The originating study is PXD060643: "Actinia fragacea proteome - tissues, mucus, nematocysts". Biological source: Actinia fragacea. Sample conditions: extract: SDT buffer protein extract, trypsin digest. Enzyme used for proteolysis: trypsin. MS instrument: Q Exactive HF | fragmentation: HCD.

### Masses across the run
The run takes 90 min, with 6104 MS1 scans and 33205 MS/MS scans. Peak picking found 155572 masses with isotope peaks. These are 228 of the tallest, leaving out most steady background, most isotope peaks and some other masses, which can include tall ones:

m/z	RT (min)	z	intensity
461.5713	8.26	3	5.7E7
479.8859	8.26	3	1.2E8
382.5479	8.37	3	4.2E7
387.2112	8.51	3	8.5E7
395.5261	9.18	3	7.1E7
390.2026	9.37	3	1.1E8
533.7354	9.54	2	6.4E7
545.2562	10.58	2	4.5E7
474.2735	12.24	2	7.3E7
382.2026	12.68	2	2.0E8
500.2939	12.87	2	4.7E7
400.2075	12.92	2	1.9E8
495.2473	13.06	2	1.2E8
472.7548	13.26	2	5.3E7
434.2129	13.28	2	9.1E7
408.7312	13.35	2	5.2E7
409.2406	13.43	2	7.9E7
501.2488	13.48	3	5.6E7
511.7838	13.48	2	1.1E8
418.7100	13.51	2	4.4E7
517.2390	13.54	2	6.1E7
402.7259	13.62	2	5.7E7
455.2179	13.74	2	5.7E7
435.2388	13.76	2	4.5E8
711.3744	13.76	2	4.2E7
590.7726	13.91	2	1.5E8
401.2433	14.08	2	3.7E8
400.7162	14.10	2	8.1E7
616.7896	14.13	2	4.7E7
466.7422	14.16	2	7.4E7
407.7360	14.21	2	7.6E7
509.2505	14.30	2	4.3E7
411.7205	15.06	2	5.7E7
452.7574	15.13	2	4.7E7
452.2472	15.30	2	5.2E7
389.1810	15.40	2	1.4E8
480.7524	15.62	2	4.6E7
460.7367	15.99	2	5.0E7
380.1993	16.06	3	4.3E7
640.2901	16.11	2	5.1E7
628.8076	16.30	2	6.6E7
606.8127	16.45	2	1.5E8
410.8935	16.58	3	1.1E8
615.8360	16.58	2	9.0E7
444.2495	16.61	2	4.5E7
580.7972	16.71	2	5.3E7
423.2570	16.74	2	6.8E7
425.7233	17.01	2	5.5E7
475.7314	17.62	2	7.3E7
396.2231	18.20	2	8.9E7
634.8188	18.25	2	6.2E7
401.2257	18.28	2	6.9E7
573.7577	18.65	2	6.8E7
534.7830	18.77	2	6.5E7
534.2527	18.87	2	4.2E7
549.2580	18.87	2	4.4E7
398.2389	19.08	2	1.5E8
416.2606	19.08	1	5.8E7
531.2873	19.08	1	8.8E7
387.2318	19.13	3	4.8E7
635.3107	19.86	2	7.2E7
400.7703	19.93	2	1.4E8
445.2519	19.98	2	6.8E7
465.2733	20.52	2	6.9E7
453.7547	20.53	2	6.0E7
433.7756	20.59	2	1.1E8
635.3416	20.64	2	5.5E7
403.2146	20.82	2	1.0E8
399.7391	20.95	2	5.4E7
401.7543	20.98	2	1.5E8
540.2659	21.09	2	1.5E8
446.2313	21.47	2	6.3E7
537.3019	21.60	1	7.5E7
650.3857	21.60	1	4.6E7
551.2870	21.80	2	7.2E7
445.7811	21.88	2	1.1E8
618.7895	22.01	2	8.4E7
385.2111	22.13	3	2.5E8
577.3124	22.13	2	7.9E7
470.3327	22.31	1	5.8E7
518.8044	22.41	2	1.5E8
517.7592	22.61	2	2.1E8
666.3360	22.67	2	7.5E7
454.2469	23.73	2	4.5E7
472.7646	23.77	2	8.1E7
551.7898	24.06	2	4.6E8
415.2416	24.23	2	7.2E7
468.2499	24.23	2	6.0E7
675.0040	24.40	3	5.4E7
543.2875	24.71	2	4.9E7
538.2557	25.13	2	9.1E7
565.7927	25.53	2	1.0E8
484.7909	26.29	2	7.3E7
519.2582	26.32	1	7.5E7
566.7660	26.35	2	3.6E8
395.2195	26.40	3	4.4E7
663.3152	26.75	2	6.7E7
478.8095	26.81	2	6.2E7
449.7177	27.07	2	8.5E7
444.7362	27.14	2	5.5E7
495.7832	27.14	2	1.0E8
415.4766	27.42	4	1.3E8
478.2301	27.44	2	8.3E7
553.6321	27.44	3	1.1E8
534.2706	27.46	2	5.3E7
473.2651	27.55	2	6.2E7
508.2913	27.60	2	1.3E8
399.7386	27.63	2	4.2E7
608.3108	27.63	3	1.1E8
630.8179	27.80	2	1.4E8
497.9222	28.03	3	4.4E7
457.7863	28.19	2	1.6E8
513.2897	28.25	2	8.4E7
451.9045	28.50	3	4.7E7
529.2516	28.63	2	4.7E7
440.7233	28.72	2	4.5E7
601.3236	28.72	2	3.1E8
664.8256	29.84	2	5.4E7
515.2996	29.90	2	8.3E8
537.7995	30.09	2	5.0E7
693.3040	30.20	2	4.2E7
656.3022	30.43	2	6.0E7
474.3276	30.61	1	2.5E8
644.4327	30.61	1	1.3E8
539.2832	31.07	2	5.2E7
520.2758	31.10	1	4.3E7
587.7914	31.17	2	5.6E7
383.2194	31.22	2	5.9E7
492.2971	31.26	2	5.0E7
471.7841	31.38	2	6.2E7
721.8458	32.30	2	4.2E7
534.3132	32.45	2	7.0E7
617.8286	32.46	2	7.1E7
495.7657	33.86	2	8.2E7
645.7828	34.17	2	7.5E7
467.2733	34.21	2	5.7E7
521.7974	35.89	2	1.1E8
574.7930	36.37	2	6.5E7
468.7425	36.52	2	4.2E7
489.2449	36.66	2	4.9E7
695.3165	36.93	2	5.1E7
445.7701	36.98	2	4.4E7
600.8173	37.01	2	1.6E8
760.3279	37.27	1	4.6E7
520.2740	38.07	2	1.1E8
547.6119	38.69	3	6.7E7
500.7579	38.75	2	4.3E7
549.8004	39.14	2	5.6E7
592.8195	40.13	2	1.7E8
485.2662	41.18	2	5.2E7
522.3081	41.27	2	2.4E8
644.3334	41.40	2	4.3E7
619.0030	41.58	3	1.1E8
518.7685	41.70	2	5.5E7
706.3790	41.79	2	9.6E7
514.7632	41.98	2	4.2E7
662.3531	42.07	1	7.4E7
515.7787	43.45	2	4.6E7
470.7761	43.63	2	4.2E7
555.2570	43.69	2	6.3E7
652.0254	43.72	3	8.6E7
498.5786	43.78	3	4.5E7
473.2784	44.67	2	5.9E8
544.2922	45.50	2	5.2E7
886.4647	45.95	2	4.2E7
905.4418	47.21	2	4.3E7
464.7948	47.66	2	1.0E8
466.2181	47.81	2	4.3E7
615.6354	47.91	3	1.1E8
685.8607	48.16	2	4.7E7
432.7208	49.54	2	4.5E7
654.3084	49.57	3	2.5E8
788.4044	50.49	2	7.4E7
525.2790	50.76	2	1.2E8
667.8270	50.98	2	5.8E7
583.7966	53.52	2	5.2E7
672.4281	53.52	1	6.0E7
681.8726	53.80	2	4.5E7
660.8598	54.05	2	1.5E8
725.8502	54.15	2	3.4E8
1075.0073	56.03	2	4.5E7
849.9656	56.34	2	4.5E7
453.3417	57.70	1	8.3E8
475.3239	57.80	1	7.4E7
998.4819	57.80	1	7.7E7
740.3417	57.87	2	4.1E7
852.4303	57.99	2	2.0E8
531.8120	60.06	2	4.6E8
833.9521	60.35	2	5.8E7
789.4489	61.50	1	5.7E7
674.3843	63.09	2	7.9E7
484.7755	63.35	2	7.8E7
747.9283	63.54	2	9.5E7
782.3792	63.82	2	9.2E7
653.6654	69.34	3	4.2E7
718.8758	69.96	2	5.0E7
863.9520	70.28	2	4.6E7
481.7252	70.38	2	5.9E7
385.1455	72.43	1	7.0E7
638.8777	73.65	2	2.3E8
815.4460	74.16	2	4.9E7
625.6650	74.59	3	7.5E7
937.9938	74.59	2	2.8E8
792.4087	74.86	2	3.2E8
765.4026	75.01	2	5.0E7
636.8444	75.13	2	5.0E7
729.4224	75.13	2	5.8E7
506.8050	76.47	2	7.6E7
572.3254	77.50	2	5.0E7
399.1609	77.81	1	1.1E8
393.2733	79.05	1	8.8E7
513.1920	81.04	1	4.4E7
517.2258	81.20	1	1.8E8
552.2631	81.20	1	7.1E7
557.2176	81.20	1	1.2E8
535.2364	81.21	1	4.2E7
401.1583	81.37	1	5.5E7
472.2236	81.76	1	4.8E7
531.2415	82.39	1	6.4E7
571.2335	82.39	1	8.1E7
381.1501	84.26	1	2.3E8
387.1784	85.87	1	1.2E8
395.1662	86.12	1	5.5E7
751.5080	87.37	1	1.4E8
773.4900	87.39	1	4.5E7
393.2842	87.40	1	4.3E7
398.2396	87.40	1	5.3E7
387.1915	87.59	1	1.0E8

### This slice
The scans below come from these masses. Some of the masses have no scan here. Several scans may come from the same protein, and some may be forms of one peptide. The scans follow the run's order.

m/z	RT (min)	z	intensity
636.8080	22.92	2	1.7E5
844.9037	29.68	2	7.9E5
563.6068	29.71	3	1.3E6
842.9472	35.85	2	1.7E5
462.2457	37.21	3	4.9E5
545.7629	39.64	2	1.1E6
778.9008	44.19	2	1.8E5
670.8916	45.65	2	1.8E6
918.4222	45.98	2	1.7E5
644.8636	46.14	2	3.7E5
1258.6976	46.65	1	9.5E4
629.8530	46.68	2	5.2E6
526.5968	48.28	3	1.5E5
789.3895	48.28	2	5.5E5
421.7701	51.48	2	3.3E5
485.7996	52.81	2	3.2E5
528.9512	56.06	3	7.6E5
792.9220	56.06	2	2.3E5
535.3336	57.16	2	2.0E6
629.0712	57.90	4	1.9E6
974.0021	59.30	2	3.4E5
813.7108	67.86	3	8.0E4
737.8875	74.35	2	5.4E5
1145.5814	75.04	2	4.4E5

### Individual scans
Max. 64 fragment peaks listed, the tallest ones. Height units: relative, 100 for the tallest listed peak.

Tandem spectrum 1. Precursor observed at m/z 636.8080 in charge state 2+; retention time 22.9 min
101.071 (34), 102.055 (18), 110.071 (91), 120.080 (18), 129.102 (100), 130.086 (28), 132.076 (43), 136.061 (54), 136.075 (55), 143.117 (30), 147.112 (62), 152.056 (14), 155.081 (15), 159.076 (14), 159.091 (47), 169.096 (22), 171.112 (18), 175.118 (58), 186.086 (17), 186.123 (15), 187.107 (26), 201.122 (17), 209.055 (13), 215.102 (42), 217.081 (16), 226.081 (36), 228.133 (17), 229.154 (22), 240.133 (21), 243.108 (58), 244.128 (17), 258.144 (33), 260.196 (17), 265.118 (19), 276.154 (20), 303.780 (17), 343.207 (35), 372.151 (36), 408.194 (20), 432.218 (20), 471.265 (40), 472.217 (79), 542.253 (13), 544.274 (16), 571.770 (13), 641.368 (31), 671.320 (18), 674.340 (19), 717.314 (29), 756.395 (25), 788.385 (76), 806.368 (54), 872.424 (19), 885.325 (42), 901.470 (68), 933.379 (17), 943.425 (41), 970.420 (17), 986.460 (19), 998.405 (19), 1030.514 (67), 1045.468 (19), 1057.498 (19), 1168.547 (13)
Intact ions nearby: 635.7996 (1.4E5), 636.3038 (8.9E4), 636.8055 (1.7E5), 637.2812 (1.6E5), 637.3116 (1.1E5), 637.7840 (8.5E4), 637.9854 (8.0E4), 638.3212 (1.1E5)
Ion assignments: 175.118 [y1 +R] | 432.218 [y3 +QE] | 674.340 [y5 +EL] | 788.385 [y6 +N] | 901.470 [y7 +I] | 1030.514 [y8 +E] | 243.108 [b2 +NQ] | 372.151 [b3 +E] | 226.081 [b2-17] | 101.071 [imm. Q] | 102.055 [imm. E]
Assignment: NQEINELQER
Estimated probability: 0.99
Source protein: Structural maintenance of chromosomes protein (LOC116301962, A0A6P8IKN2, Actinia tenebrosa)

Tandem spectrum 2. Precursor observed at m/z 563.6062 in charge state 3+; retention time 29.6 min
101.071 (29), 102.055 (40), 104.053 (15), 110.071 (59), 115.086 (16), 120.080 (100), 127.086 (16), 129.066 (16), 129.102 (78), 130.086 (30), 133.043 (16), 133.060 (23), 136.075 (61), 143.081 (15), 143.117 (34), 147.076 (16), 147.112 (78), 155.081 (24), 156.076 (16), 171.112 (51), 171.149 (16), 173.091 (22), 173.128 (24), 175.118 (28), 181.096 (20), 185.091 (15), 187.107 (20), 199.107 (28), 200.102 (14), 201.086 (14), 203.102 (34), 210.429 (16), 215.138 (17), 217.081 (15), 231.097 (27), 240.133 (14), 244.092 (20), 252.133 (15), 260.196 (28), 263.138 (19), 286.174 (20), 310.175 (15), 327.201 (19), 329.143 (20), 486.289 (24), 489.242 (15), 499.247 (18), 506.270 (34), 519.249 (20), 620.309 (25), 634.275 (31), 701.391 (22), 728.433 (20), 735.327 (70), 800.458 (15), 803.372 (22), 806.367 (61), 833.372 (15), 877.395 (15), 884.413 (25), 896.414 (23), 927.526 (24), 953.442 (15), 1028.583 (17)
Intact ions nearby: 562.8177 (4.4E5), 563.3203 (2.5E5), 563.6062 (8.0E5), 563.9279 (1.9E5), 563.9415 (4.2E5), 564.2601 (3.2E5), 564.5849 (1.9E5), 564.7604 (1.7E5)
Ion assignments: 147.112 [y1 +K] | 519.249 [y5] | 634.275 [y6 +D] | 735.327 [y7 +T] | 806.367 [y8 +A] | 877.395 [y9 +A] | 171.112 [b2 +VA] | 499.247 [b5 +EQA] | 129.102 [y1-18] | 130.086 [y1-17] | 143.117 [a2] | 329.143 [internal-AEQ] | 101.071 [imm. Q] | 102.055 [imm. E]
Assignment: VAEQALEAAATDNSGNK
Estimated probability: 0.99
Source protein: T-complex protein 1 subunit beta (LOC116289398, A0A6P8HHW9, Actinia tenebrosa)

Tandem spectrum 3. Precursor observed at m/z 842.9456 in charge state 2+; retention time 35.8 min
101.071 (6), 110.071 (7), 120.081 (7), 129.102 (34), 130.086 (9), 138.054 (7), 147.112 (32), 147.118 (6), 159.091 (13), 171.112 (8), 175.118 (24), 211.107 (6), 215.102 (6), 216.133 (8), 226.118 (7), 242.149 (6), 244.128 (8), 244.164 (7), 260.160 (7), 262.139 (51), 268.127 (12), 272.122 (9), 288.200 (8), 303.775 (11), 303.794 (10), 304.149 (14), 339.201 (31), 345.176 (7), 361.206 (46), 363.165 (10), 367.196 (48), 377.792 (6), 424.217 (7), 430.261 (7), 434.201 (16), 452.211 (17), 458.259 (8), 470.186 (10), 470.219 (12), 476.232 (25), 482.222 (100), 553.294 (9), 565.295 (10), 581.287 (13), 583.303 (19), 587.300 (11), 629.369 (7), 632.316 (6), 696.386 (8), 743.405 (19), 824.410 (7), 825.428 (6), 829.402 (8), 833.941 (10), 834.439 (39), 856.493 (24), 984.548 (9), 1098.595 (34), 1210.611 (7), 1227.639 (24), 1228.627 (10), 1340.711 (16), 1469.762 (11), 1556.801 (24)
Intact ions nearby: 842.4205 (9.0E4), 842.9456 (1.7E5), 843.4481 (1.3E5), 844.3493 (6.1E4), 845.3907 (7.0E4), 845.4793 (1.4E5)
Ion assignments: 175.118 [y1 +R] | 288.200 [y2 +I] | 629.369 [y5 +NNL] | 743.405 [y6 +N] | 856.493 [y7 +L] | 984.548 [y8 +Q] | 1098.595 [y9 +N] | 1227.639 [y10 +E] | 1340.711 [y11 +L] | 1469.762 [y12 +E] | 1556.801 [y13 +S] | 216.133 [b2 +KS] | 345.176 [b3 +E] | 458.259 [b4 +L] | 587.300 [b5 +E] | 829.402 [b7 +NQ] | 1210.611 [y10-17] | 430.261 [a4] | 833.941 [p-18^2] | 834.439 [p-17^2] | 101.071 [imm. Q]
Assignment: KSELENQLNNNLIR
Estimated probability: 0.90
Source protein: Structural maintenance of chromosomes protein (LOC116301962, A0A6P8IKN2, Actinia tenebrosa)

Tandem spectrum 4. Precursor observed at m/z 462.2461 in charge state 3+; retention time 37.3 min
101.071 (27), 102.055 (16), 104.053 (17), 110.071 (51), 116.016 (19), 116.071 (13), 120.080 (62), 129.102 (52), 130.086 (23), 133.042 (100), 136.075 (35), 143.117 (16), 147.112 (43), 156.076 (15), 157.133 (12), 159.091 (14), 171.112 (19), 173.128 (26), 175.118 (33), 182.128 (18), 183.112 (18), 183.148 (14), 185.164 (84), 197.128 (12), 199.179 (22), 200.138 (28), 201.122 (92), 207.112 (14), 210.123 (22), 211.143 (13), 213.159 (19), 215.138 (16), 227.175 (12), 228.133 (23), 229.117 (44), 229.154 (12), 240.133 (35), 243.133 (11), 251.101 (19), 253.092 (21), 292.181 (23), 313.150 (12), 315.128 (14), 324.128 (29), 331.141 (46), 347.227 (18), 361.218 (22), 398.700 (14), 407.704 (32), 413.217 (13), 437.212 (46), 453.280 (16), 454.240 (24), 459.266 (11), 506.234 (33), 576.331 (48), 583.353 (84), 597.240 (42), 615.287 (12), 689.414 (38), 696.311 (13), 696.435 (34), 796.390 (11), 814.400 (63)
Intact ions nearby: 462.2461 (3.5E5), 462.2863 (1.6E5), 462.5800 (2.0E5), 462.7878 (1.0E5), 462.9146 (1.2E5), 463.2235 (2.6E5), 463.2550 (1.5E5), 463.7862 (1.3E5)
Ion assignments: 147.112 [y1 +K] | 347.227 [y3 +TV] | 576.331 [y5 +TQ] | 689.414 [y6 +L] | 253.092 [b2 +HD] | 324.128 [b3 +A] | 437.212 [b4 +L] | 597.240 [b5 +C(cam)] | 696.311 [b6 +V] | 129.102 [y1-18] | 130.086 [y1-17] | 229.154 [y2-17] | 101.071 [imm. Q] | 110.071 [imm. H] | 133.042 [imm. C(cam)]
Assignment: HDALC(cam)VLTQTVK
Estimated probability: 0.99
Source protein: T-complex protein 1 subunit beta (LOC116289398, A0A6P8HHW9, Actinia tenebrosa)

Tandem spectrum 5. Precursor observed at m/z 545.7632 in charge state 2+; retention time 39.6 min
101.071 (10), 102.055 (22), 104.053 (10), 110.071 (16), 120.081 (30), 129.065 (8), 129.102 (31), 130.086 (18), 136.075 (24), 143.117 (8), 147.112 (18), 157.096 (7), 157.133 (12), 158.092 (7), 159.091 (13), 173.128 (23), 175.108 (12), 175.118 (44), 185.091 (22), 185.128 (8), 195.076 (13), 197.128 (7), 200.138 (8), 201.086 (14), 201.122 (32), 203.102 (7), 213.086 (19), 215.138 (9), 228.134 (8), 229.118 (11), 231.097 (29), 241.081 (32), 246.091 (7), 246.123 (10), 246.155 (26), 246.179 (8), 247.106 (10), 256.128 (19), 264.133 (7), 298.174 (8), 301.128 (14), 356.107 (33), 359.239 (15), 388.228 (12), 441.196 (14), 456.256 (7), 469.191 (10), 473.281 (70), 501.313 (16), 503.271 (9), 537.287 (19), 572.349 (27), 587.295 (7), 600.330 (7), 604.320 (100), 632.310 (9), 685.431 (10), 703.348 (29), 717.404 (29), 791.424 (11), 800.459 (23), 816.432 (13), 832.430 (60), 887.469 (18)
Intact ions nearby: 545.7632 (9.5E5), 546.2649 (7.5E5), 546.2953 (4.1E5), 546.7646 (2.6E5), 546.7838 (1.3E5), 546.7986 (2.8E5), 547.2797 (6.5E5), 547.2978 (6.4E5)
Ion assignments: 175.118 [y1 +R] | 246.155 [y2 +A] | 359.239 [y3 +I] | 473.281 [y4 +N] | 604.320 [y5 +M] | 717.404 [y6 +L] | 832.430 [y7 +D] | 158.092 [y1-17] | 456.256 [y4-17] | 587.295 [y5-17] | 241.081 [b2-18] | 356.107 [b3-18] | 469.191 [b4-18] | 102.055 [a1] | 231.097 [a2] | 157.133 [internal-IA-28] | 185.128 [internal-IA] | 200.138 [internal-NI-28] | 201.122 [internal-DL-28] | 228.134 [internal-NI] | 229.118 [internal-DL] | 246.091 [internal-MN] | 104.053 [imm. M]
Assignment: EEDLMNIAR
Estimated probability: 0.99
Source protein: T-complex protein 1 subunit beta (LOC116289398, A0A6P8HHW9, Actinia tenebrosa)

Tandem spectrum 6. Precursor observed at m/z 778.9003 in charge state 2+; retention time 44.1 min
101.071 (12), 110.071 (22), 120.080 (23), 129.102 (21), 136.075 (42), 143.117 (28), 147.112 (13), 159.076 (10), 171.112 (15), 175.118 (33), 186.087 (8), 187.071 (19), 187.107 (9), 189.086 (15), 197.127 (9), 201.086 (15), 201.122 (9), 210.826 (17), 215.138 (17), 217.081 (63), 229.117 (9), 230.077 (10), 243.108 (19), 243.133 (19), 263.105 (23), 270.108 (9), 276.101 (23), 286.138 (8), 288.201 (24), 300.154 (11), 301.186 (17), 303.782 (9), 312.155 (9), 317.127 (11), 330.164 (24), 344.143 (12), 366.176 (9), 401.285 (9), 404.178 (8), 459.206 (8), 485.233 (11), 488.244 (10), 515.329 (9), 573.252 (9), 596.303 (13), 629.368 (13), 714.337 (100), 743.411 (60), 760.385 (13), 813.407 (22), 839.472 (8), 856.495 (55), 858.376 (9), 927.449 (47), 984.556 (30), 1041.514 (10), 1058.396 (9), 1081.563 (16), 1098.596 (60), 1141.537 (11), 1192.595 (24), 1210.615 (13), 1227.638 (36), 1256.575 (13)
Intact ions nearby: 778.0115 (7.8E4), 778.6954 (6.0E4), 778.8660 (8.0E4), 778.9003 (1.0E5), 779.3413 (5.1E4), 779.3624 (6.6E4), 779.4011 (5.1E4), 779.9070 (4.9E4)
Against scan 3, this peptide measures about 128.09 Da lighter. Recurring here: that scan's y1, y2, y5, y6, y7, y8, y9 and y10. Shifted by that mass: that scan's b3 to 217.081 (b2 here), b4 to 330.164 (b3 here), b5 to 459.206 (b4 here).
Ion assignments: 175.118 [y1 +R] | 288.201 [y2 +I] | 401.285 [y3 +L] | 515.329 [y4 +N] | 629.368 [y5 +N] | 743.411 [y6 +N] | 856.495 [y7 +L] | 984.556 [y8 +Q] | 1098.596 [y9 +N] | 1227.638 [y10 +E] | 217.081 [b2 +SE] | 330.164 [b3 +L] | 459.206 [b4 +E] | 573.252 [b5 +N] | 839.472 [y7-17] | 1081.563 [y9-17] | 1210.615 [y10-17] | 312.155 [b3-18] | 189.086 [a2] | 485.233 [internal-LENQ] | 101.071 [imm. Q]
Assignment: SELENQLNNNLIR
Estimated probability: 0.99
Source protein: Structural maintenance of chromosomes protein (LOC116301962, A0A6P8IKN2, Actinia tenebrosa)

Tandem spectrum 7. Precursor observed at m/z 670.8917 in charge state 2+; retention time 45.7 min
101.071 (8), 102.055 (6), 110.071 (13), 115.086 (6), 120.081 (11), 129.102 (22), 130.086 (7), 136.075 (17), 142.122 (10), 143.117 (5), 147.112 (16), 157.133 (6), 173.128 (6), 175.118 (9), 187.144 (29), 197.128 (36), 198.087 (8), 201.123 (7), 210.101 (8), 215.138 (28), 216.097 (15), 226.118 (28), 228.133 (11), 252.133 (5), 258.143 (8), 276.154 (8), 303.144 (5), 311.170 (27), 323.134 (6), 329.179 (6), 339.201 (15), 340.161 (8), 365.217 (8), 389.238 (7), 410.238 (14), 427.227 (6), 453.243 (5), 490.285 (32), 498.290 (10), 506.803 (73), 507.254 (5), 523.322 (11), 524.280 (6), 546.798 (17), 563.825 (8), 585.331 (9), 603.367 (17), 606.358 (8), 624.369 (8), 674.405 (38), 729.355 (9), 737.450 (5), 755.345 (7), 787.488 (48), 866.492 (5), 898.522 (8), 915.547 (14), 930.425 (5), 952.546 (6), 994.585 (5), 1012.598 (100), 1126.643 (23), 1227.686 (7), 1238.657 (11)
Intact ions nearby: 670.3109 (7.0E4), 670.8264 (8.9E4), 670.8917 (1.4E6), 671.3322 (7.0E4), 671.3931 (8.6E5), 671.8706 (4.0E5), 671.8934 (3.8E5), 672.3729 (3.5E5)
Ion assignments: 147.112 [y1 +K] | 276.154 [y2 +E] | 389.238 [y3 +L] | 490.285 [y4 +T] | 603.367 [y5 +I] | 674.405 [y6 +A] | 787.488 [y7 +L] | 915.547 [y8 +Q] | 1012.598 [y9 +P] | 506.803 [y9^2] | 1126.643 [y10 +N] | 563.825 [y10^2] | 1227.686 [y11 +T] | 215.138 [b2 +IT] | 329.179 [b3 +N] | 952.546 [b9] | 129.102 [y1-18] | 130.086 [y1-17] | 258.143 [y2-18] | 898.522 [y8-17] | 994.585 [y9-18] | 498.290 [y9-17^2] | 197.128 [b2-18] | 311.170 [b3-18] | 187.144 [a2] | 198.087 [internal-TN-18] | 216.097 [internal-TN] | 226.118 [internal-PQ] | 339.201 [internal-PQL] | 340.161 [internal-NPQ] | 410.238 [internal-PQLA] | 453.243 [internal-NPQL] | 523.322 [internal-PQLAI] | 624.369 [internal-PQLAIT] | 101.071 [imm. Q] | 102.055 [imm. E]
Assignment: ITNPQLAITLEK
Estimated probability: 0.99
Source protein: Glutathione hydrolase 1 proenzyme-like (LOC116301162, A0A6P8IH47, Actinia tenebrosa)

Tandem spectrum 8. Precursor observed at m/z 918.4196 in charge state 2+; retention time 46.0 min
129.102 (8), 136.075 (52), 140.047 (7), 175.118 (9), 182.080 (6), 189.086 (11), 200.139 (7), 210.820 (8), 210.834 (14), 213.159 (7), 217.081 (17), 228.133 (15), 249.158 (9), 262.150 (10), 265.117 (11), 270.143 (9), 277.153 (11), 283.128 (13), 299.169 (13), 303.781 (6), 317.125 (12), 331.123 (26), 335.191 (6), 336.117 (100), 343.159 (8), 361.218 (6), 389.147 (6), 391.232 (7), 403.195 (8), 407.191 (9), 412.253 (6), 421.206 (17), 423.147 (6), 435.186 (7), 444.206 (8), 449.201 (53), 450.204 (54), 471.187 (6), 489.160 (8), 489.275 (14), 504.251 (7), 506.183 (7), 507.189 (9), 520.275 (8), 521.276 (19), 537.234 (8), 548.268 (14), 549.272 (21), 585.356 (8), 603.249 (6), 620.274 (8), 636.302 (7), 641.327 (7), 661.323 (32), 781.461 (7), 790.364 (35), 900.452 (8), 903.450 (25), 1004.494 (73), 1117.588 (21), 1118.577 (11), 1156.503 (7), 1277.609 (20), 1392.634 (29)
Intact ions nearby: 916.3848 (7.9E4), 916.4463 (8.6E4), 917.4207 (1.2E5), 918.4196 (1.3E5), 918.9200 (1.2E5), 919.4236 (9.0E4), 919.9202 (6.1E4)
Ion assignments: 175.118 [y1 +R] | 262.150 [y2 +S] | 361.218 [y3 +V] | 489.275 [y4 +Q] | 661.323 [y6 +GD] | 790.364 [y7 +E] | 903.450 [y8 +L] | 1004.494 [y9 +T] | 1117.588 [y10 +I] | 1277.609 [y11 +C(cam)] | 1392.634 [y12 +D] | 217.081 [b2 +SE] | 331.123 [b3 +N] | 444.206 [b4 +L] | 189.086 [a2] | 343.159 [internal-NLD] | 389.147 [internal-LDC(cam)]
Assignment: SENLDC(cam)ITLEGDQVSR
Estimated probability: 0.99
Source protein: Structural maintenance of chromosomes protein (LOC116301962, A0A6P8IKN2, Actinia tenebrosa)

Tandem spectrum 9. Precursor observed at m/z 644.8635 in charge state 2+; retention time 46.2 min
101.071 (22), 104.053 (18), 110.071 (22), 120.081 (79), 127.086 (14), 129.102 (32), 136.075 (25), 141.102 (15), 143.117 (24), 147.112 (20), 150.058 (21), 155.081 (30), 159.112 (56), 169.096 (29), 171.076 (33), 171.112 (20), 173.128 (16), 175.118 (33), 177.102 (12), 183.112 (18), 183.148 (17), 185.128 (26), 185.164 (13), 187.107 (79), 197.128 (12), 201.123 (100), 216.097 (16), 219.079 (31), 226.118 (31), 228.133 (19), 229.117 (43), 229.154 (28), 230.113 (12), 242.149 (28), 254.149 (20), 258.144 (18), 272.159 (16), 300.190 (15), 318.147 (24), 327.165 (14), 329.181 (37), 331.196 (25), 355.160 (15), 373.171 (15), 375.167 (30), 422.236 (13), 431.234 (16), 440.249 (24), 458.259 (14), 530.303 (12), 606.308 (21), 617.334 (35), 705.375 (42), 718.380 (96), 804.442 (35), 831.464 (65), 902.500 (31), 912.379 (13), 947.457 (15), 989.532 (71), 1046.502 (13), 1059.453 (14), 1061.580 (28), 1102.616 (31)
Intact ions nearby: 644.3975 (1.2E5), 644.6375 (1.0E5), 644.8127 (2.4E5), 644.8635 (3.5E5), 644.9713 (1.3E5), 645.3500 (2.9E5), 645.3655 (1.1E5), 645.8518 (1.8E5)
Ion assignments: 175.118 [y1 +R] | 431.234 [y3 +QQ] | 530.303 [y4 +V] | 617.334 [y5 +S] | 718.380 [y6 +T] | 831.464 [y7 +I] | 902.500 [y8 +A] | 989.532 [y9 +S] | 1102.616 [y10 +L] | 187.107 [b2 +SV] | 300.190 [b3 +L] | 458.259 [b5 +SA] | 169.096 [b2-18] | 440.249 [b5-18] | 159.112 [a2] | 254.149 [internal-LSA-18] | 272.159 [internal-LSA] | 101.071 [imm. Q]
Assignment: SVLSAITSVQQR
Estimated probability: 0.99
Source protein: Eukaryotic peptide chain release factor subunit 1 (LOC116304571, A0A6P8ITB5, Actinia tenebrosa)

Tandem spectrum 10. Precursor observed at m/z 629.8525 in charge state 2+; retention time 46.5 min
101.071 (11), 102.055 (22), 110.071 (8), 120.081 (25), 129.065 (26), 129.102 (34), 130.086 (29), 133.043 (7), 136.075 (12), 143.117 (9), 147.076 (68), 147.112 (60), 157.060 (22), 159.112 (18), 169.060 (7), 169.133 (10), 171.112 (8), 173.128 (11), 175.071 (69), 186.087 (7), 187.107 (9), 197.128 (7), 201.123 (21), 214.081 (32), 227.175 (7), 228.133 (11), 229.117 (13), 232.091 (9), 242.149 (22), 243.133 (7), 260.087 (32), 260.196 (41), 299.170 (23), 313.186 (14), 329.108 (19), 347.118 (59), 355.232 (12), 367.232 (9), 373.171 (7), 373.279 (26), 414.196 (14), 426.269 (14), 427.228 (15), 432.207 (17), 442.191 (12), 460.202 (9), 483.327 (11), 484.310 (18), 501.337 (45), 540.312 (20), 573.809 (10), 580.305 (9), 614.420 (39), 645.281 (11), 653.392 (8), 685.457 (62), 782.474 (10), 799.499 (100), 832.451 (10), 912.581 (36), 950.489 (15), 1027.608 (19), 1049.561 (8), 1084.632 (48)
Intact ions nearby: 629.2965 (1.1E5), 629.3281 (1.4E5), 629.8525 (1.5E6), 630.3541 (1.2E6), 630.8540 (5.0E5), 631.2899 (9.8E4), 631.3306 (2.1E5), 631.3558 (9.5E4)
Ion assignments: 147.112 [y1 +K] | 260.196 [y2 +I] | 373.279 [y3 +I] | 501.337 [y4 +Q] | 614.420 [y5 +I] | 685.457 [y6 +A] | 799.499 [y7 +N] | 912.581 [y8 +L] | 1027.608 [y9 +D] | 1084.632 [y10 +G] | 175.071 [b2 +SS] | 232.091 [b3 +G] | 347.118 [b4 +D] | 460.202 [b5 +L] | 645.281 [b7 +NA] | 129.102 [y1-18] | 130.086 [y1-17] | 483.327 [y4-18] | 484.310 [y4-17] | 782.474 [y7-17] | 157.060 [b2-18] | 214.081 [b3-18] | 329.108 [b4-18] | 442.191 [b5-18] | 147.076 [a2] | 432.207 [a5] | 186.087 [internal-NA] | 201.123 [internal-DL-28] | 227.175 [internal-II] | 228.133 [internal-LN] | 229.117 [internal-DL] | 242.149 [internal-IQ] | 260.087 [internal-SGD] | 299.170 [internal-LNA] | 313.186 [internal-AIQ] | 355.232 [internal-IQI] | 373.171 [internal-SGDL] | 414.196 [internal-DLNA] | 426.269 [internal-AIQI] | 427.228 [internal-NAIQ] | 101.071 [imm. Q]
Assignment: SSGDLNAIQIIK
Estimated probability: 0.99
Source protein: T-complex protein 1 subunit beta (LOC116289398, A0A6P8HHW9, Actinia tenebrosa)

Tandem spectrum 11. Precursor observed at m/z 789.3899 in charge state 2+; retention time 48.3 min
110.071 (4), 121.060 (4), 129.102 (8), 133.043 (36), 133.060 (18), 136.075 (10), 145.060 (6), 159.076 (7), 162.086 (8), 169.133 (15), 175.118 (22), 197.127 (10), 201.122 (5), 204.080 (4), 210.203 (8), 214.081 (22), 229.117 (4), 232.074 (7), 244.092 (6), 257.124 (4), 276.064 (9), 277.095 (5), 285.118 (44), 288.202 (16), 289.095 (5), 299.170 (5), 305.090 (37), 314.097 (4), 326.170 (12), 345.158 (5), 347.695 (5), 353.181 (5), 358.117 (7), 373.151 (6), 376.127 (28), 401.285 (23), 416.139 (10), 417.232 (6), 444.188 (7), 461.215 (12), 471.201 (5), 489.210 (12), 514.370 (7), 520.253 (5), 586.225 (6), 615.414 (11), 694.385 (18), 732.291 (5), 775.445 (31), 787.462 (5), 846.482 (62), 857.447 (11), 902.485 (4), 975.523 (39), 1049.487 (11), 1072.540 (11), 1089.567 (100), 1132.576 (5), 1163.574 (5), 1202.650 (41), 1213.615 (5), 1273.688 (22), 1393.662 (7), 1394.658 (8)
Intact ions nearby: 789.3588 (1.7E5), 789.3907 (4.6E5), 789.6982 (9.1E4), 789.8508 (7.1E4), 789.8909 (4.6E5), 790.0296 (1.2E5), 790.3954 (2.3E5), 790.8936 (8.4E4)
Ion assignments: 175.118 [y1 +R] | 288.202 [y2 +I] | 401.285 [y3 +I] | 514.370 [y4 +I] | 615.414 [y5 +T] | 775.445 [y6 +C(cam)] | 846.482 [y7 +A] | 975.523 [y8 +E] | 1089.567 [y9 +N] | 1202.650 [y10 +L] | 1273.688 [y11 +A] | 145.060 [b2 +SG] | 305.090 [b3 +C(cam)] | 376.127 [b4 +A] | 489.210 [b5 +L] | 732.291 [b7 +NE] | 1072.540 [y9-17] | 358.117 [b4-18] | 471.201 [b5-18] | 586.225 [b6-17] | 277.095 [a3] | 461.215 [a5] | 204.080 [internal-C(cam)A-28] | 232.074 [internal-C(cam)A] | 244.092 [internal-NE] | 289.095 [internal-GC(cam)A] | 299.170 [internal-ALN] | 345.158 [internal-C(cam)AL] | 133.043 [imm. C(cam)]
Assignment: SGC(cam)ALNEAC(cam)TIIIR
Estimated probability: 0.99
Source protein: T-complex protein 1 subunit beta (LOC116289398, A0A6P8HHW9, Actinia tenebrosa)

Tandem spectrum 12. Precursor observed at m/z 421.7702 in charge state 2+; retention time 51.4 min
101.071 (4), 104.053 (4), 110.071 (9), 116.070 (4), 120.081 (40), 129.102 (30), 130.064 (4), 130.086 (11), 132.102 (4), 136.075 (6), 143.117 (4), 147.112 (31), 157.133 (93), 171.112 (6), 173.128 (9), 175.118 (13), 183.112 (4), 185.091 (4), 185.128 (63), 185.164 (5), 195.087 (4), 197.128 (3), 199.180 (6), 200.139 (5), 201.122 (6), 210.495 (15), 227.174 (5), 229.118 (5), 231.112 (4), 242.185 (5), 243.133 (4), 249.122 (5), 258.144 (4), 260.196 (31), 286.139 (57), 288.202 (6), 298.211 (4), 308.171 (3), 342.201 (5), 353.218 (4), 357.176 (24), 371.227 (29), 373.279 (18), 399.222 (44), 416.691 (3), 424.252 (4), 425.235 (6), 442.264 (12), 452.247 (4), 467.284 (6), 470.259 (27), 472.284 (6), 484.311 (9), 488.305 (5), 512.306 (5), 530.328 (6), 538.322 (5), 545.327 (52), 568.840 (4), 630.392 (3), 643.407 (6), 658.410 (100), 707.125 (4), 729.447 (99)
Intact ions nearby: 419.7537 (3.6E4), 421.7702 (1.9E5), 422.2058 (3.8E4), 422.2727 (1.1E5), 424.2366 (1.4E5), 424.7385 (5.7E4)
Ion assignments: 147.112 [y1 +K] | 260.196 [y2 +I] | 373.279 [y3 +L] | 488.305 [y4 +D] | 545.327 [y5 +G] | 658.410 [y6 +I] | 729.447 [y7 +A] | 185.128 [b2 +IA] | 298.211 [b3 +I] | 470.259 [b5 +GD] | 129.102 [y1-18] | 130.086 [y1-17] | 242.185 [y2-18] | 452.247 [b5-18] | 157.133 [a2] | 442.264 [a5] | 143.117 [internal-IG-28] | 171.112 [internal-IG] | 199.180 [internal-LI-28] | 201.122 [internal-DL-28] | 227.174 [internal-LI] | 229.118 [internal-DL] | 286.139 [internal-IGD] | 342.201 [internal-DLI] | 357.176 [internal-AIGD] | 399.222 [internal-IGDL]
Assignment: IAIGDLIK
Estimated probability: 0.99
Source protein: T-complex protein 1 subunit beta (LOC116289398, A0A6P8HHW9, Actinia tenebrosa)

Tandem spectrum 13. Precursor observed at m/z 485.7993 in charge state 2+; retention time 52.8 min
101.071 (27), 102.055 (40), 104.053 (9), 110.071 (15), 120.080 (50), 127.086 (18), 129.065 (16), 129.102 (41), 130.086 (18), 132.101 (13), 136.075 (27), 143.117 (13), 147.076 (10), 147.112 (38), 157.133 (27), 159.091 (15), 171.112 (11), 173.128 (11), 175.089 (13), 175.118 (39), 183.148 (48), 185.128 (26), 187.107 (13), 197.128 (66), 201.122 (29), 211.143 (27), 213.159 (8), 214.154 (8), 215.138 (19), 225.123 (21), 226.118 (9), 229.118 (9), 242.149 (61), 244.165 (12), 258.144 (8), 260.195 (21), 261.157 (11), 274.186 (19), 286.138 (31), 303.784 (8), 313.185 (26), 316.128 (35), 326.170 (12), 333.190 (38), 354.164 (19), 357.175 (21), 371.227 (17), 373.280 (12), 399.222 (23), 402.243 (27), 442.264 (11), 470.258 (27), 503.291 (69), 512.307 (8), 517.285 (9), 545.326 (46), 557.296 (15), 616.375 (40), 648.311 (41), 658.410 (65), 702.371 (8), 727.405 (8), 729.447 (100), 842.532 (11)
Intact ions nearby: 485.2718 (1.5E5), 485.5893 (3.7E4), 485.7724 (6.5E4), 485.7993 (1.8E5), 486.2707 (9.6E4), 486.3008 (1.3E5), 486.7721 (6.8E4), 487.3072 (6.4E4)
Against scan 12, this peptide measures about 128.06 Da heavier. Recurring here: scan 12's y1, y2, y3, y5, y6 and y7. Moved by the same mass: that scan's b2 to 313.185 (b4 here).
Ion assignments: 147.112 [y1 +K] | 260.195 [y2 +I] | 373.280 [y3 +L] | 545.326 [y5 +GD] | 658.410 [y6 +I] | 729.447 [y7 +A] | 842.532 [y8 +I] | 129.065 [b2 +GA] | 242.149 [b3 +I] | 313.185 [b4 +A] | 129.102 [y1-18] | 130.086 [y1-17] | 101.071 [a2] | 214.154 [a3] | 286.138 [internal-IGD] | 357.175 [internal-AIGD] | 399.222 [internal-IGDL]
Assignment: GAIAIGDLIK
Estimated probability: 0.99
Source protein: T-complex protein 1 subunit beta (LOC116289398, A0A6P8HHW9, Actinia tenebrosa)

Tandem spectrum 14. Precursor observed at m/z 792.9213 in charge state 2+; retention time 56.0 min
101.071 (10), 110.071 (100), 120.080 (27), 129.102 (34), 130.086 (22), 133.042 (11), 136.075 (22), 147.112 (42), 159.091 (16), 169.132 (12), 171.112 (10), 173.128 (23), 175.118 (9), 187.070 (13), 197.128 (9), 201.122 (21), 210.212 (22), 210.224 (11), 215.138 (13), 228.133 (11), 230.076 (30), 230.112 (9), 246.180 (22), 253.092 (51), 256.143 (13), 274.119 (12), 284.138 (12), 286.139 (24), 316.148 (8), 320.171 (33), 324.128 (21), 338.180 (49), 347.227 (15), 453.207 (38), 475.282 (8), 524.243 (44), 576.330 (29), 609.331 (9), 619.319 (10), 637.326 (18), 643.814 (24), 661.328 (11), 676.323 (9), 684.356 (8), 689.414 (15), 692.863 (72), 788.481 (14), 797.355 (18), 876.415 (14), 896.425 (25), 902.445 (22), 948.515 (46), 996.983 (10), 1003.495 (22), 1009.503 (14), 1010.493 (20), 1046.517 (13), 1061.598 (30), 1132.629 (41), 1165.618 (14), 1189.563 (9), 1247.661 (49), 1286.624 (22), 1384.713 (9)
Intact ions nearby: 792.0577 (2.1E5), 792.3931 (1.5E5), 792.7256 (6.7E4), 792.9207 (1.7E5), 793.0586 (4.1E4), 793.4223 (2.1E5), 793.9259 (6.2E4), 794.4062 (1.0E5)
Against scan 4, this peptide measures about 200.11 Da heavier. The peaks in common include that scan's y1, y3, y5 and y6. Shifted by that mass: scan 4's b2 to 453.207 (b4 here), b3 to 524.243 (b5 here), b4 to 637.326 (b6 here), b5 to 797.355 (b7 here), b6 to 896.425 (b8 here).
Ion assignments: 147.112 [y1 +K] | 246.180 [y2 +V] | 347.227 [y3 +T] | 475.282 [y4 +Q] | 576.330 [y5 +T] | 689.414 [y6 +L] | 788.481 [y7 +V] | 948.515 [y8 +C(cam)] | 1061.598 [y9 +L] | 1132.629 [y10 +A] | 1247.661 [y11 +D] | 1384.713 [y12 +H] | 692.863 [y12^2] | 201.122 [b2 +SL] | 338.180 [b3 +H] | 453.207 [b4 +D] | 524.243 [b5 +A] | 637.326 [b6 +L] | 797.355 [b7 +C(cam)] | 896.425 [b8 +V] | 1009.503 [b9 +L] | 129.102 [y1-18] | 130.086 [y1-17] | 684.356 [y12-17^2] | 320.171 [b3-18] | 619.319 [b6-18] | 661.328 [b12-18^2] | 173.128 [a2] | 609.331 [a6] | 187.070 [internal-DA] | 197.128 [internal-LT-18] | 215.138 [internal-LT] | 230.112 [internal-TQ] | 253.092 [internal-HD] | 274.119 [internal-LC(cam)] | 324.128 [internal-HDA] | 101.071 [imm. Q] | 110.071 [imm. H] | 133.042 [imm. C(cam)]
Assignment: SLHDALC(cam)VLTQTVK
Estimated probability: 0.99
Source protein: T-complex protein 1 subunit beta (LOC116289398, A0A6P8HHW9, Actinia tenebrosa)

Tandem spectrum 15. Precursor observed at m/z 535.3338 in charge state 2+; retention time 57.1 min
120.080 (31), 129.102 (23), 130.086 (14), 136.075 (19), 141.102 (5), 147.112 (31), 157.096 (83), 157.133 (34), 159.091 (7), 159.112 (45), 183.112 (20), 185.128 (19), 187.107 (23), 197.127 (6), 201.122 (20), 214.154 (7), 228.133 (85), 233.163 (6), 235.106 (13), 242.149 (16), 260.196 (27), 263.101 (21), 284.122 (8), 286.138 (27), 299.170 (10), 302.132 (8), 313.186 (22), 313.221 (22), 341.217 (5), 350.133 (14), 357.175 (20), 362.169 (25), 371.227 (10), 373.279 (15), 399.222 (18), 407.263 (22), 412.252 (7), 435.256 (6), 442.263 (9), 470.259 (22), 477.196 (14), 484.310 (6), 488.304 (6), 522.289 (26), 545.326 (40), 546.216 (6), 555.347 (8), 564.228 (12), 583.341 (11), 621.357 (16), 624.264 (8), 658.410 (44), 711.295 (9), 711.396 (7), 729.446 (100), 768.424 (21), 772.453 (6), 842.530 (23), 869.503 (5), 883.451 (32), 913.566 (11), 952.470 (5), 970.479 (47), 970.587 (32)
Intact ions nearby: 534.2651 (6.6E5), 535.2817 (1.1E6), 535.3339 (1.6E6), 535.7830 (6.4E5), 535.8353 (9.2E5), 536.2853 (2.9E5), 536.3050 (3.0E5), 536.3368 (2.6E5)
Against scan 13, this peptide measures about 99.07 Da heavier. Shared peaks include that scan's y1, y2, y3, y5, y6, y7 and y8. Shifted by that mass: scan 13's b2 to 228.133 (b3 here), b3 to 341.217 (b4 here), b4 to 412.252 (b5 here).
Ion assignments: 147.112 [y1 +K] | 260.196 [y2 +I] | 373.279 [y3 +L] | 488.304 [y4 +D] | 545.326 [y5 +G] | 658.410 [y6 +I] | 729.446 [y7 +A] | 842.530 [y8 +I] | 913.566 [y9 +A] | 970.587 [y10 +G] | 157.096 [b2 +VG] | 228.133 [b3 +A] | 341.217 [b4 +I] | 412.252 [b5 +A] | 130.086 [y1-17] | 129.102 [a2] | 313.221 [a4] | 157.133 [internal-AI-28] | 185.128 [internal-AI] | 242.149 [internal-GAI] | 286.138 [internal-IGD] | 313.186 [internal-GAIA] | 357.175 [internal-AIGD] | 399.222 [internal-IGDL]
Assignment: VGAIAIGDLIK
Estimated probability: 0.99
Source protein: T-complex protein 1 subunit beta (LOC116289398, A0A6P8HHW9, Actinia tenebrosa)

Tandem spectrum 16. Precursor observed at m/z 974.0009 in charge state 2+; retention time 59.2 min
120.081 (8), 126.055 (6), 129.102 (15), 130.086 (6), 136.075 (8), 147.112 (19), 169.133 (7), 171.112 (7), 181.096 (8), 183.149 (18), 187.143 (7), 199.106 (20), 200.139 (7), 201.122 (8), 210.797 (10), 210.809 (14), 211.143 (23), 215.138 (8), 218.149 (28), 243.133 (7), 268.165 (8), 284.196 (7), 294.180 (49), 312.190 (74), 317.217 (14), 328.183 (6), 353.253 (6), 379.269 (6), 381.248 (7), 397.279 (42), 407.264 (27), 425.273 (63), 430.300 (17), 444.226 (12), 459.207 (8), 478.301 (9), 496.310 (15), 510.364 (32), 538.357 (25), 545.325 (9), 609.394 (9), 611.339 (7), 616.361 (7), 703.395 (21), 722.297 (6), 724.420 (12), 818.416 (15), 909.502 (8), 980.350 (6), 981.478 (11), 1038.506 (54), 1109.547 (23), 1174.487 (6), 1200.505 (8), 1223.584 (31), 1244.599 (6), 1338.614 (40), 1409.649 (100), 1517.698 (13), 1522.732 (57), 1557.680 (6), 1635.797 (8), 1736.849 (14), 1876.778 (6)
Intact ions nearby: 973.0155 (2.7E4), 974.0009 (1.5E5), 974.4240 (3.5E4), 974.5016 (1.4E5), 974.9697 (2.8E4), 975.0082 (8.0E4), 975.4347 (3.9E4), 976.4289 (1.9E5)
Ion assignments: 147.112 [y1 +K] | 218.149 [y2 +A] | 317.217 [y3 +V] | 430.300 [y4 +L] | 545.325 [y5 +D] | 616.361 [y6 +A] | 703.395 [y7 +S] | 818.416 [y8 +D] | 981.478 [y9 +Y] | 1038.506 [y10 +G] | 1109.547 [y11 +A] | 1223.584 [y12 +N] | 1338.614 [y13 +D] | 1409.649 [y14 +A] | 1522.732 [y15 +I] | 1736.849 [y17 +TI] | 211.143 [b2 +LP] | 312.190 [b3 +T] | 425.273 [b4 +I] | 538.357 [b5 +I] | 609.394 [b6 +A] | 724.420 [b7 +D] | 909.502 [b9 +NA] | 1244.599 [b12 +GYD] | 1517.698 [b15 +SAD] | 129.102 [y1-18] | 130.086 [y1-17] | 200.139 [y2-18] | 201.122 [y2-17] | 294.180 [b3-18] | 407.264 [b4-18] | 183.149 [a2] | 284.196 [a3] | 397.279 [a4] | 510.364 [a5] | 171.112 [internal-VA] | 181.096 [internal-PT-18] | 187.143 [internal-TI-28] | 199.106 [internal-PT] | 215.138 [internal-TI] | 328.183 [internal-DLV] | 496.310 [internal-PTIIA] | 611.339 [internal-PTIIAD] | 136.075 [imm. Y]
Assignment: LPTIIADNAGYDSADLVAK
Estimated probability: 0.99
Source protein: T-complex protein 1 subunit beta (LOC116289398, A0A6P8HHW9, Actinia tenebrosa)

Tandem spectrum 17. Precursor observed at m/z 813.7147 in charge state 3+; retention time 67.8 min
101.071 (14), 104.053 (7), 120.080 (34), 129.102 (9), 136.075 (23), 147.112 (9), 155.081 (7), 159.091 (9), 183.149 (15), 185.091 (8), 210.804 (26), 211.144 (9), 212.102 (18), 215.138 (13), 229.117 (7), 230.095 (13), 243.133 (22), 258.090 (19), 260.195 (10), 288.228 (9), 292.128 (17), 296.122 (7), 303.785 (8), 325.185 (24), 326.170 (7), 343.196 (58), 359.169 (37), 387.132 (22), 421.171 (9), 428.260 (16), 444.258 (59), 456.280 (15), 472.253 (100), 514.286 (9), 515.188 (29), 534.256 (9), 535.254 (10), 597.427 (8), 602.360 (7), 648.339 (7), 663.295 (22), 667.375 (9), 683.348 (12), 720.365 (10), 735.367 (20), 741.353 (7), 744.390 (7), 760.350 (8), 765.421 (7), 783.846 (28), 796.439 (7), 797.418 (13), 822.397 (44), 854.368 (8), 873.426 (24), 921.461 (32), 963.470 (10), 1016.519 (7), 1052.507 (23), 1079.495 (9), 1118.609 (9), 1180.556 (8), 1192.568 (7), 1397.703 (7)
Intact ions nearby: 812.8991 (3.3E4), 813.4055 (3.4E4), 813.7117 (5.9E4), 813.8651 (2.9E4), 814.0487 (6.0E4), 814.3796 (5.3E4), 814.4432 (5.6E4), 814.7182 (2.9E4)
Ion assignments: 147.112 [y1 +K] | 260.195 [y2 +L] | 535.254 [y4 +C(cam)D] | 648.339 [y5 +L] | 735.367 [y6 +S] | 822.397 [y7 +S] | 921.461 [y8 +V] | 1052.507 [y9 +M] | 1180.556 [y10 +Q] | 783.846 [y13^2 +PC(cam)E] | 243.133 [b2 +LE] | 534.256 [b4 +YQ] | 663.295 [b5 +E] | 760.350 [b6 +P] | 873.426 [b7 +I] | 129.102 [y1-18] | 215.138 [a2] | 387.132 [internal-PC(cam)E] | 421.171 [internal-EYQ] | 515.188 [internal-PC(cam)EQ] | 101.071 [imm. Q] | 104.053 [imm. M] | 136.075 [imm. Y]
Assignment: LEYQEPIPC(cam)EQMVSSLC(cam)DLK
Estimated probability: 0.99
Source protein: Proteasome subunit alpha type (LOC116295882, A0A6P8HWG9, Actinia tenebrosa)

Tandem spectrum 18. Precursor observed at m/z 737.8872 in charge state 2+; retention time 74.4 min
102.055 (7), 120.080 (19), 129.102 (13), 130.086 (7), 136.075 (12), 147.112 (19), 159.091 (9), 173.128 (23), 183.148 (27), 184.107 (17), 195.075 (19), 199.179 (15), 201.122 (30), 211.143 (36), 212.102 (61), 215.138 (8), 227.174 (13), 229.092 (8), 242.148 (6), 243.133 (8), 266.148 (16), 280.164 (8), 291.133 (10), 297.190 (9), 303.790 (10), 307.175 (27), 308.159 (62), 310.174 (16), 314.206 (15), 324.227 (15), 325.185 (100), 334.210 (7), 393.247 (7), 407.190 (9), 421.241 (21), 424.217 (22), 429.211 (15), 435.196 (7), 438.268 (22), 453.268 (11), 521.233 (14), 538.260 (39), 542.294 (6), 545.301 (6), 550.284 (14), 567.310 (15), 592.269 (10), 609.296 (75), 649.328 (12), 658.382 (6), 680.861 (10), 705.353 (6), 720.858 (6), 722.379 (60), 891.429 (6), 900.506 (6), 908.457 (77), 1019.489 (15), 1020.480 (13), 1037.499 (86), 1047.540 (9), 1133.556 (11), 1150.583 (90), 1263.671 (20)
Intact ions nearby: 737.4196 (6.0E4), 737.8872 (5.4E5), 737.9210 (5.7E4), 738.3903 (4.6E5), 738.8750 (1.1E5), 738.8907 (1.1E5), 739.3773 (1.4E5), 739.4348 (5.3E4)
Ion assignments: 147.112 [y1 +K] | 310.174 [y2 +Y] | 424.217 [y3 +N] | 538.260 [y4 +N] | 609.296 [y5 +A] | 722.379 [y6 +L] | 908.457 [y7 +W] | 1037.499 [y8 +E] | 1150.583 [y9 +L] | 1263.671 [y10 +L] | 680.861 [y11^2 +P] | 212.102 [b2 +NP] | 325.185 [b3 +L] | 438.268 [b4 +L] | 567.310 [b5 +E] | 129.102 [y1-18] | 130.086 [y1-17] | 407.190 [y3-17] | 521.233 [y4-17] | 592.269 [y5-17] | 705.353 [y6-17] | 891.429 [y7-17] | 1019.489 [y8-18] | 1020.480 [y8-17] | 1133.556 [y9-17] | 195.075 [b2-17] | 307.175 [b3-18] | 308.159 [b3-17] | 421.241 [b4-17] | 550.284 [b5-17] | 184.107 [a2] | 297.190 [a3] | 183.148 [internal-PL-28] | 199.179 [internal-LL-28] | 211.143 [internal-PL] | 215.138 [internal-LE-28] | 227.174 [internal-LL] | 229.092 [internal-NN] | 243.133 [internal-LE] | 324.227 [internal-PLL] | 429.211 [internal-LEW] | 453.268 [internal-PLLE] | 542.294 [internal-LLEW] | 102.055 [imm. E] | 136.075 [imm. Y] | 159.091 [imm. W]
Assignment: NPLLEWLANNYK
Estimated probability: 0.99
Source protein: Eukaryotic peptide chain release factor subunit 1 (LOC116304571, A0A6P8ITB5, Actinia tenebrosa)

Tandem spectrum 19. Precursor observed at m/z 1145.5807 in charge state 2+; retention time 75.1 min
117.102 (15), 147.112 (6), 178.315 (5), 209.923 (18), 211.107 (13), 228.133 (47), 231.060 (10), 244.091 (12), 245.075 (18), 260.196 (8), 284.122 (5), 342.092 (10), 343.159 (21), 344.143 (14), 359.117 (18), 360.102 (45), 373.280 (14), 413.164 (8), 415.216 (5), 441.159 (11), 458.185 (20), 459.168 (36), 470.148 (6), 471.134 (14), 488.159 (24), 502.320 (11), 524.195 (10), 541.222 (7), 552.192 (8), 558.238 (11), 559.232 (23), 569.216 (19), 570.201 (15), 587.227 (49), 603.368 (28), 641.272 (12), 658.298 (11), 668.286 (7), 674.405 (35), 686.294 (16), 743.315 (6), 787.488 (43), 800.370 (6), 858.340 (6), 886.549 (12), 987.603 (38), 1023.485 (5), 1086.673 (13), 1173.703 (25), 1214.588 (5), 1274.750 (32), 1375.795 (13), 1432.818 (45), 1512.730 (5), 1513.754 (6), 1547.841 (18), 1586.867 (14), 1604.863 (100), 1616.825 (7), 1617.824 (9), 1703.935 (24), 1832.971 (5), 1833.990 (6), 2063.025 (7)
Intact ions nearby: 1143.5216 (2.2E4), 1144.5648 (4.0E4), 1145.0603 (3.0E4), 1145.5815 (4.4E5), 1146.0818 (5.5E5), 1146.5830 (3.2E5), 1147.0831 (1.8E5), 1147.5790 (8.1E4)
Ion assignments: 147.112 [y1 +K] | 260.196 [y2 +L] | 373.280 [y3 +L] | 502.320 [y4 +E] | 603.368 [y5 +T] | 674.405 [y6 +A] | 787.488 [y7 +L] | 886.549 [y8 +V] | 987.603 [y9 +T] | 1086.673 [y10 +V] | 1173.703 [y11 +S] | 1274.750 [y12 +T] | 1375.795 [y13 +T] | 1432.818 [y14 +G] | 1547.841 [y15 +D] | 1604.863 [y16 +G] | 1703.935 [y17 +V] | 1832.971 [y18 +E] | 2063.025 [y20 +DD] | 228.133 [b2 +VQ] | 343.159 [b3 +D] | 458.185 [b4 +D] | 587.227 [b5 +E] | 686.294 [b6 +V] | 743.315 [b7 +G] | 858.340 [b8 +D] | 1586.867 [y16-18] | 211.107 [b2-17] | 441.159 [b4-17] | 569.216 [b5-18] | 570.201 [b5-17] | 668.286 [b6-18] | 559.232 [a5] | 658.298 [a6] | 231.060 [internal-DD] | 244.091 [internal-QD] | 245.075 [internal-DE] | 342.092 [internal-DDE-18] | 344.143 [internal-DEV] | 359.117 [internal-QDD] | 360.102 [internal-DDE] | 415.216 [internal-LATE] | 459.168 [internal-DDEV] | 488.159 [internal-QDDE] | 1833.990 [y18 M+1]
Assignment: VQDDEVGDGTTSVTVLATELLK
Estimated probability: 0.99
Source protein: T-complex protein 1 subunit beta (LOC116289398, A0A6P8HHW9, Actinia tenebrosa)

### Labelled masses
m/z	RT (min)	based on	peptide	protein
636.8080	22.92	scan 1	NQEINELQER	Structural maintenance of chromosomes protein (A0A6P8IKN2)
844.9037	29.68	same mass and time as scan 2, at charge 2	VAEQALEAAATDNSGNK	T-complex protein 1 subunit beta (A0A6P8HHW9)
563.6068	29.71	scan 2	VAEQALEAAATDNSGNK	T-complex protein 1 subunit beta (A0A6P8HHW9)
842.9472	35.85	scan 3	KSELENQLNNNLIR	Structural maintenance of chromosomes protein (A0A6P8IKN2)
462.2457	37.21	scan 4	HDALC(cam)VLTQTVK	T-complex protein 1 subunit beta (A0A6P8HHW9)
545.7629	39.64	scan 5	EEDLMNIAR	T-complex protein 1 subunit beta (A0A6P8HHW9)
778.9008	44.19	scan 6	SELENQLNNNLIR	Structural maintenance of chromosomes protein (A0A6P8IKN2)
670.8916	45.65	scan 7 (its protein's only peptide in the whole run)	ITNPQLAITLEK	Glutathione hydrolase 1 proenzyme-like (A0A6P8IH47) (rests on one peptide)
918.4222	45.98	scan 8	SENLDC(cam)ITLEGDQVSR	Structural maintenance of chromosomes protein (A0A6P8IKN2)
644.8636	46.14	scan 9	SVLSAITSVQQR	Eukaryotic peptide chain release factor subunit 1 (A0A6P8ITB5)
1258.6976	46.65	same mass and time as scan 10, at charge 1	SSGDLNAIQIIK	T-complex protein 1 subunit beta (A0A6P8HHW9)
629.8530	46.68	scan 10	SSGDLNAIQIIK	T-complex protein 1 subunit beta (A0A6P8HHW9)
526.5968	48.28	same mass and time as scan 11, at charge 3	SGC(cam)ALNEAC(cam)TIIIR	T-complex protein 1 subunit beta (A0A6P8HHW9)
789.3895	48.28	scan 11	SGC(cam)ALNEAC(cam)TIIIR	T-complex protein 1 subunit beta (A0A6P8HHW9)
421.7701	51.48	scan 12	IAIGDLIK	T-complex protein 1 subunit beta (A0A6P8HHW9)
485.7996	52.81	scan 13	GAIAIGDLIK	T-complex protein 1 subunit beta (A0A6P8HHW9)
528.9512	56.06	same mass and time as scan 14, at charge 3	SLHDALC(cam)VLTQTVK	T-complex protein 1 subunit beta (A0A6P8HHW9)
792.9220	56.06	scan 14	SLHDALC(cam)VLTQTVK	T-complex protein 1 subunit beta (A0A6P8HHW9)
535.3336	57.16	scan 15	VGAIAIGDLIK	T-complex protein 1 subunit beta (A0A6P8HHW9)
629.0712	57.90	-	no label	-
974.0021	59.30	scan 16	LPTIIADNAGYDSADLVAK	T-complex protein 1 subunit beta (A0A6P8HHW9)
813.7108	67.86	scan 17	LEYQEPIPC(cam)EQMVSSLC(cam)DLK	Proteasome subunit alpha type (A0A6P8HWG9)
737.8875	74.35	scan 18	NPLLEWLANNYK	Eukaryotic peptide chain release factor subunit 1 (A0A6P8ITB5)
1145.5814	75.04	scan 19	VQDDEVGDGTTSVTVLATELLK	T-complex protein 1 subunit beta (A0A6P8HHW9)

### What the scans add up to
- Scans 1, 3, 6 and 8: 4 peptides of Structural maintenance of chromosomes protein (LOC116301962, A0A6P8IKN2, Actinia tenebrosa). These scans cover residues 638-653, 793-802 and 817-830 of its 1204 residues.
- Scans 2, 4, 5, 10, 11, 12, 13, 14, 15, 16 and 19: 11 peptides of T-complex protein 1 subunit beta (LOC116289398, A0A6P8HHW9, Actinia tenebrosa). These scans cover residues 28-38, 88-109, 134-150, 154-162, 190-201, 361-374, 387-400 and 444-462 of its 534 residues.
- Scans 9 and 18: 2 peptides of Eukaryotic peptide chain release factor subunit 1 (LOC116304571, A0A6P8ITB5, Actinia tenebrosa). These scans cover residues 74-85 and 376-387 of its 441 residues.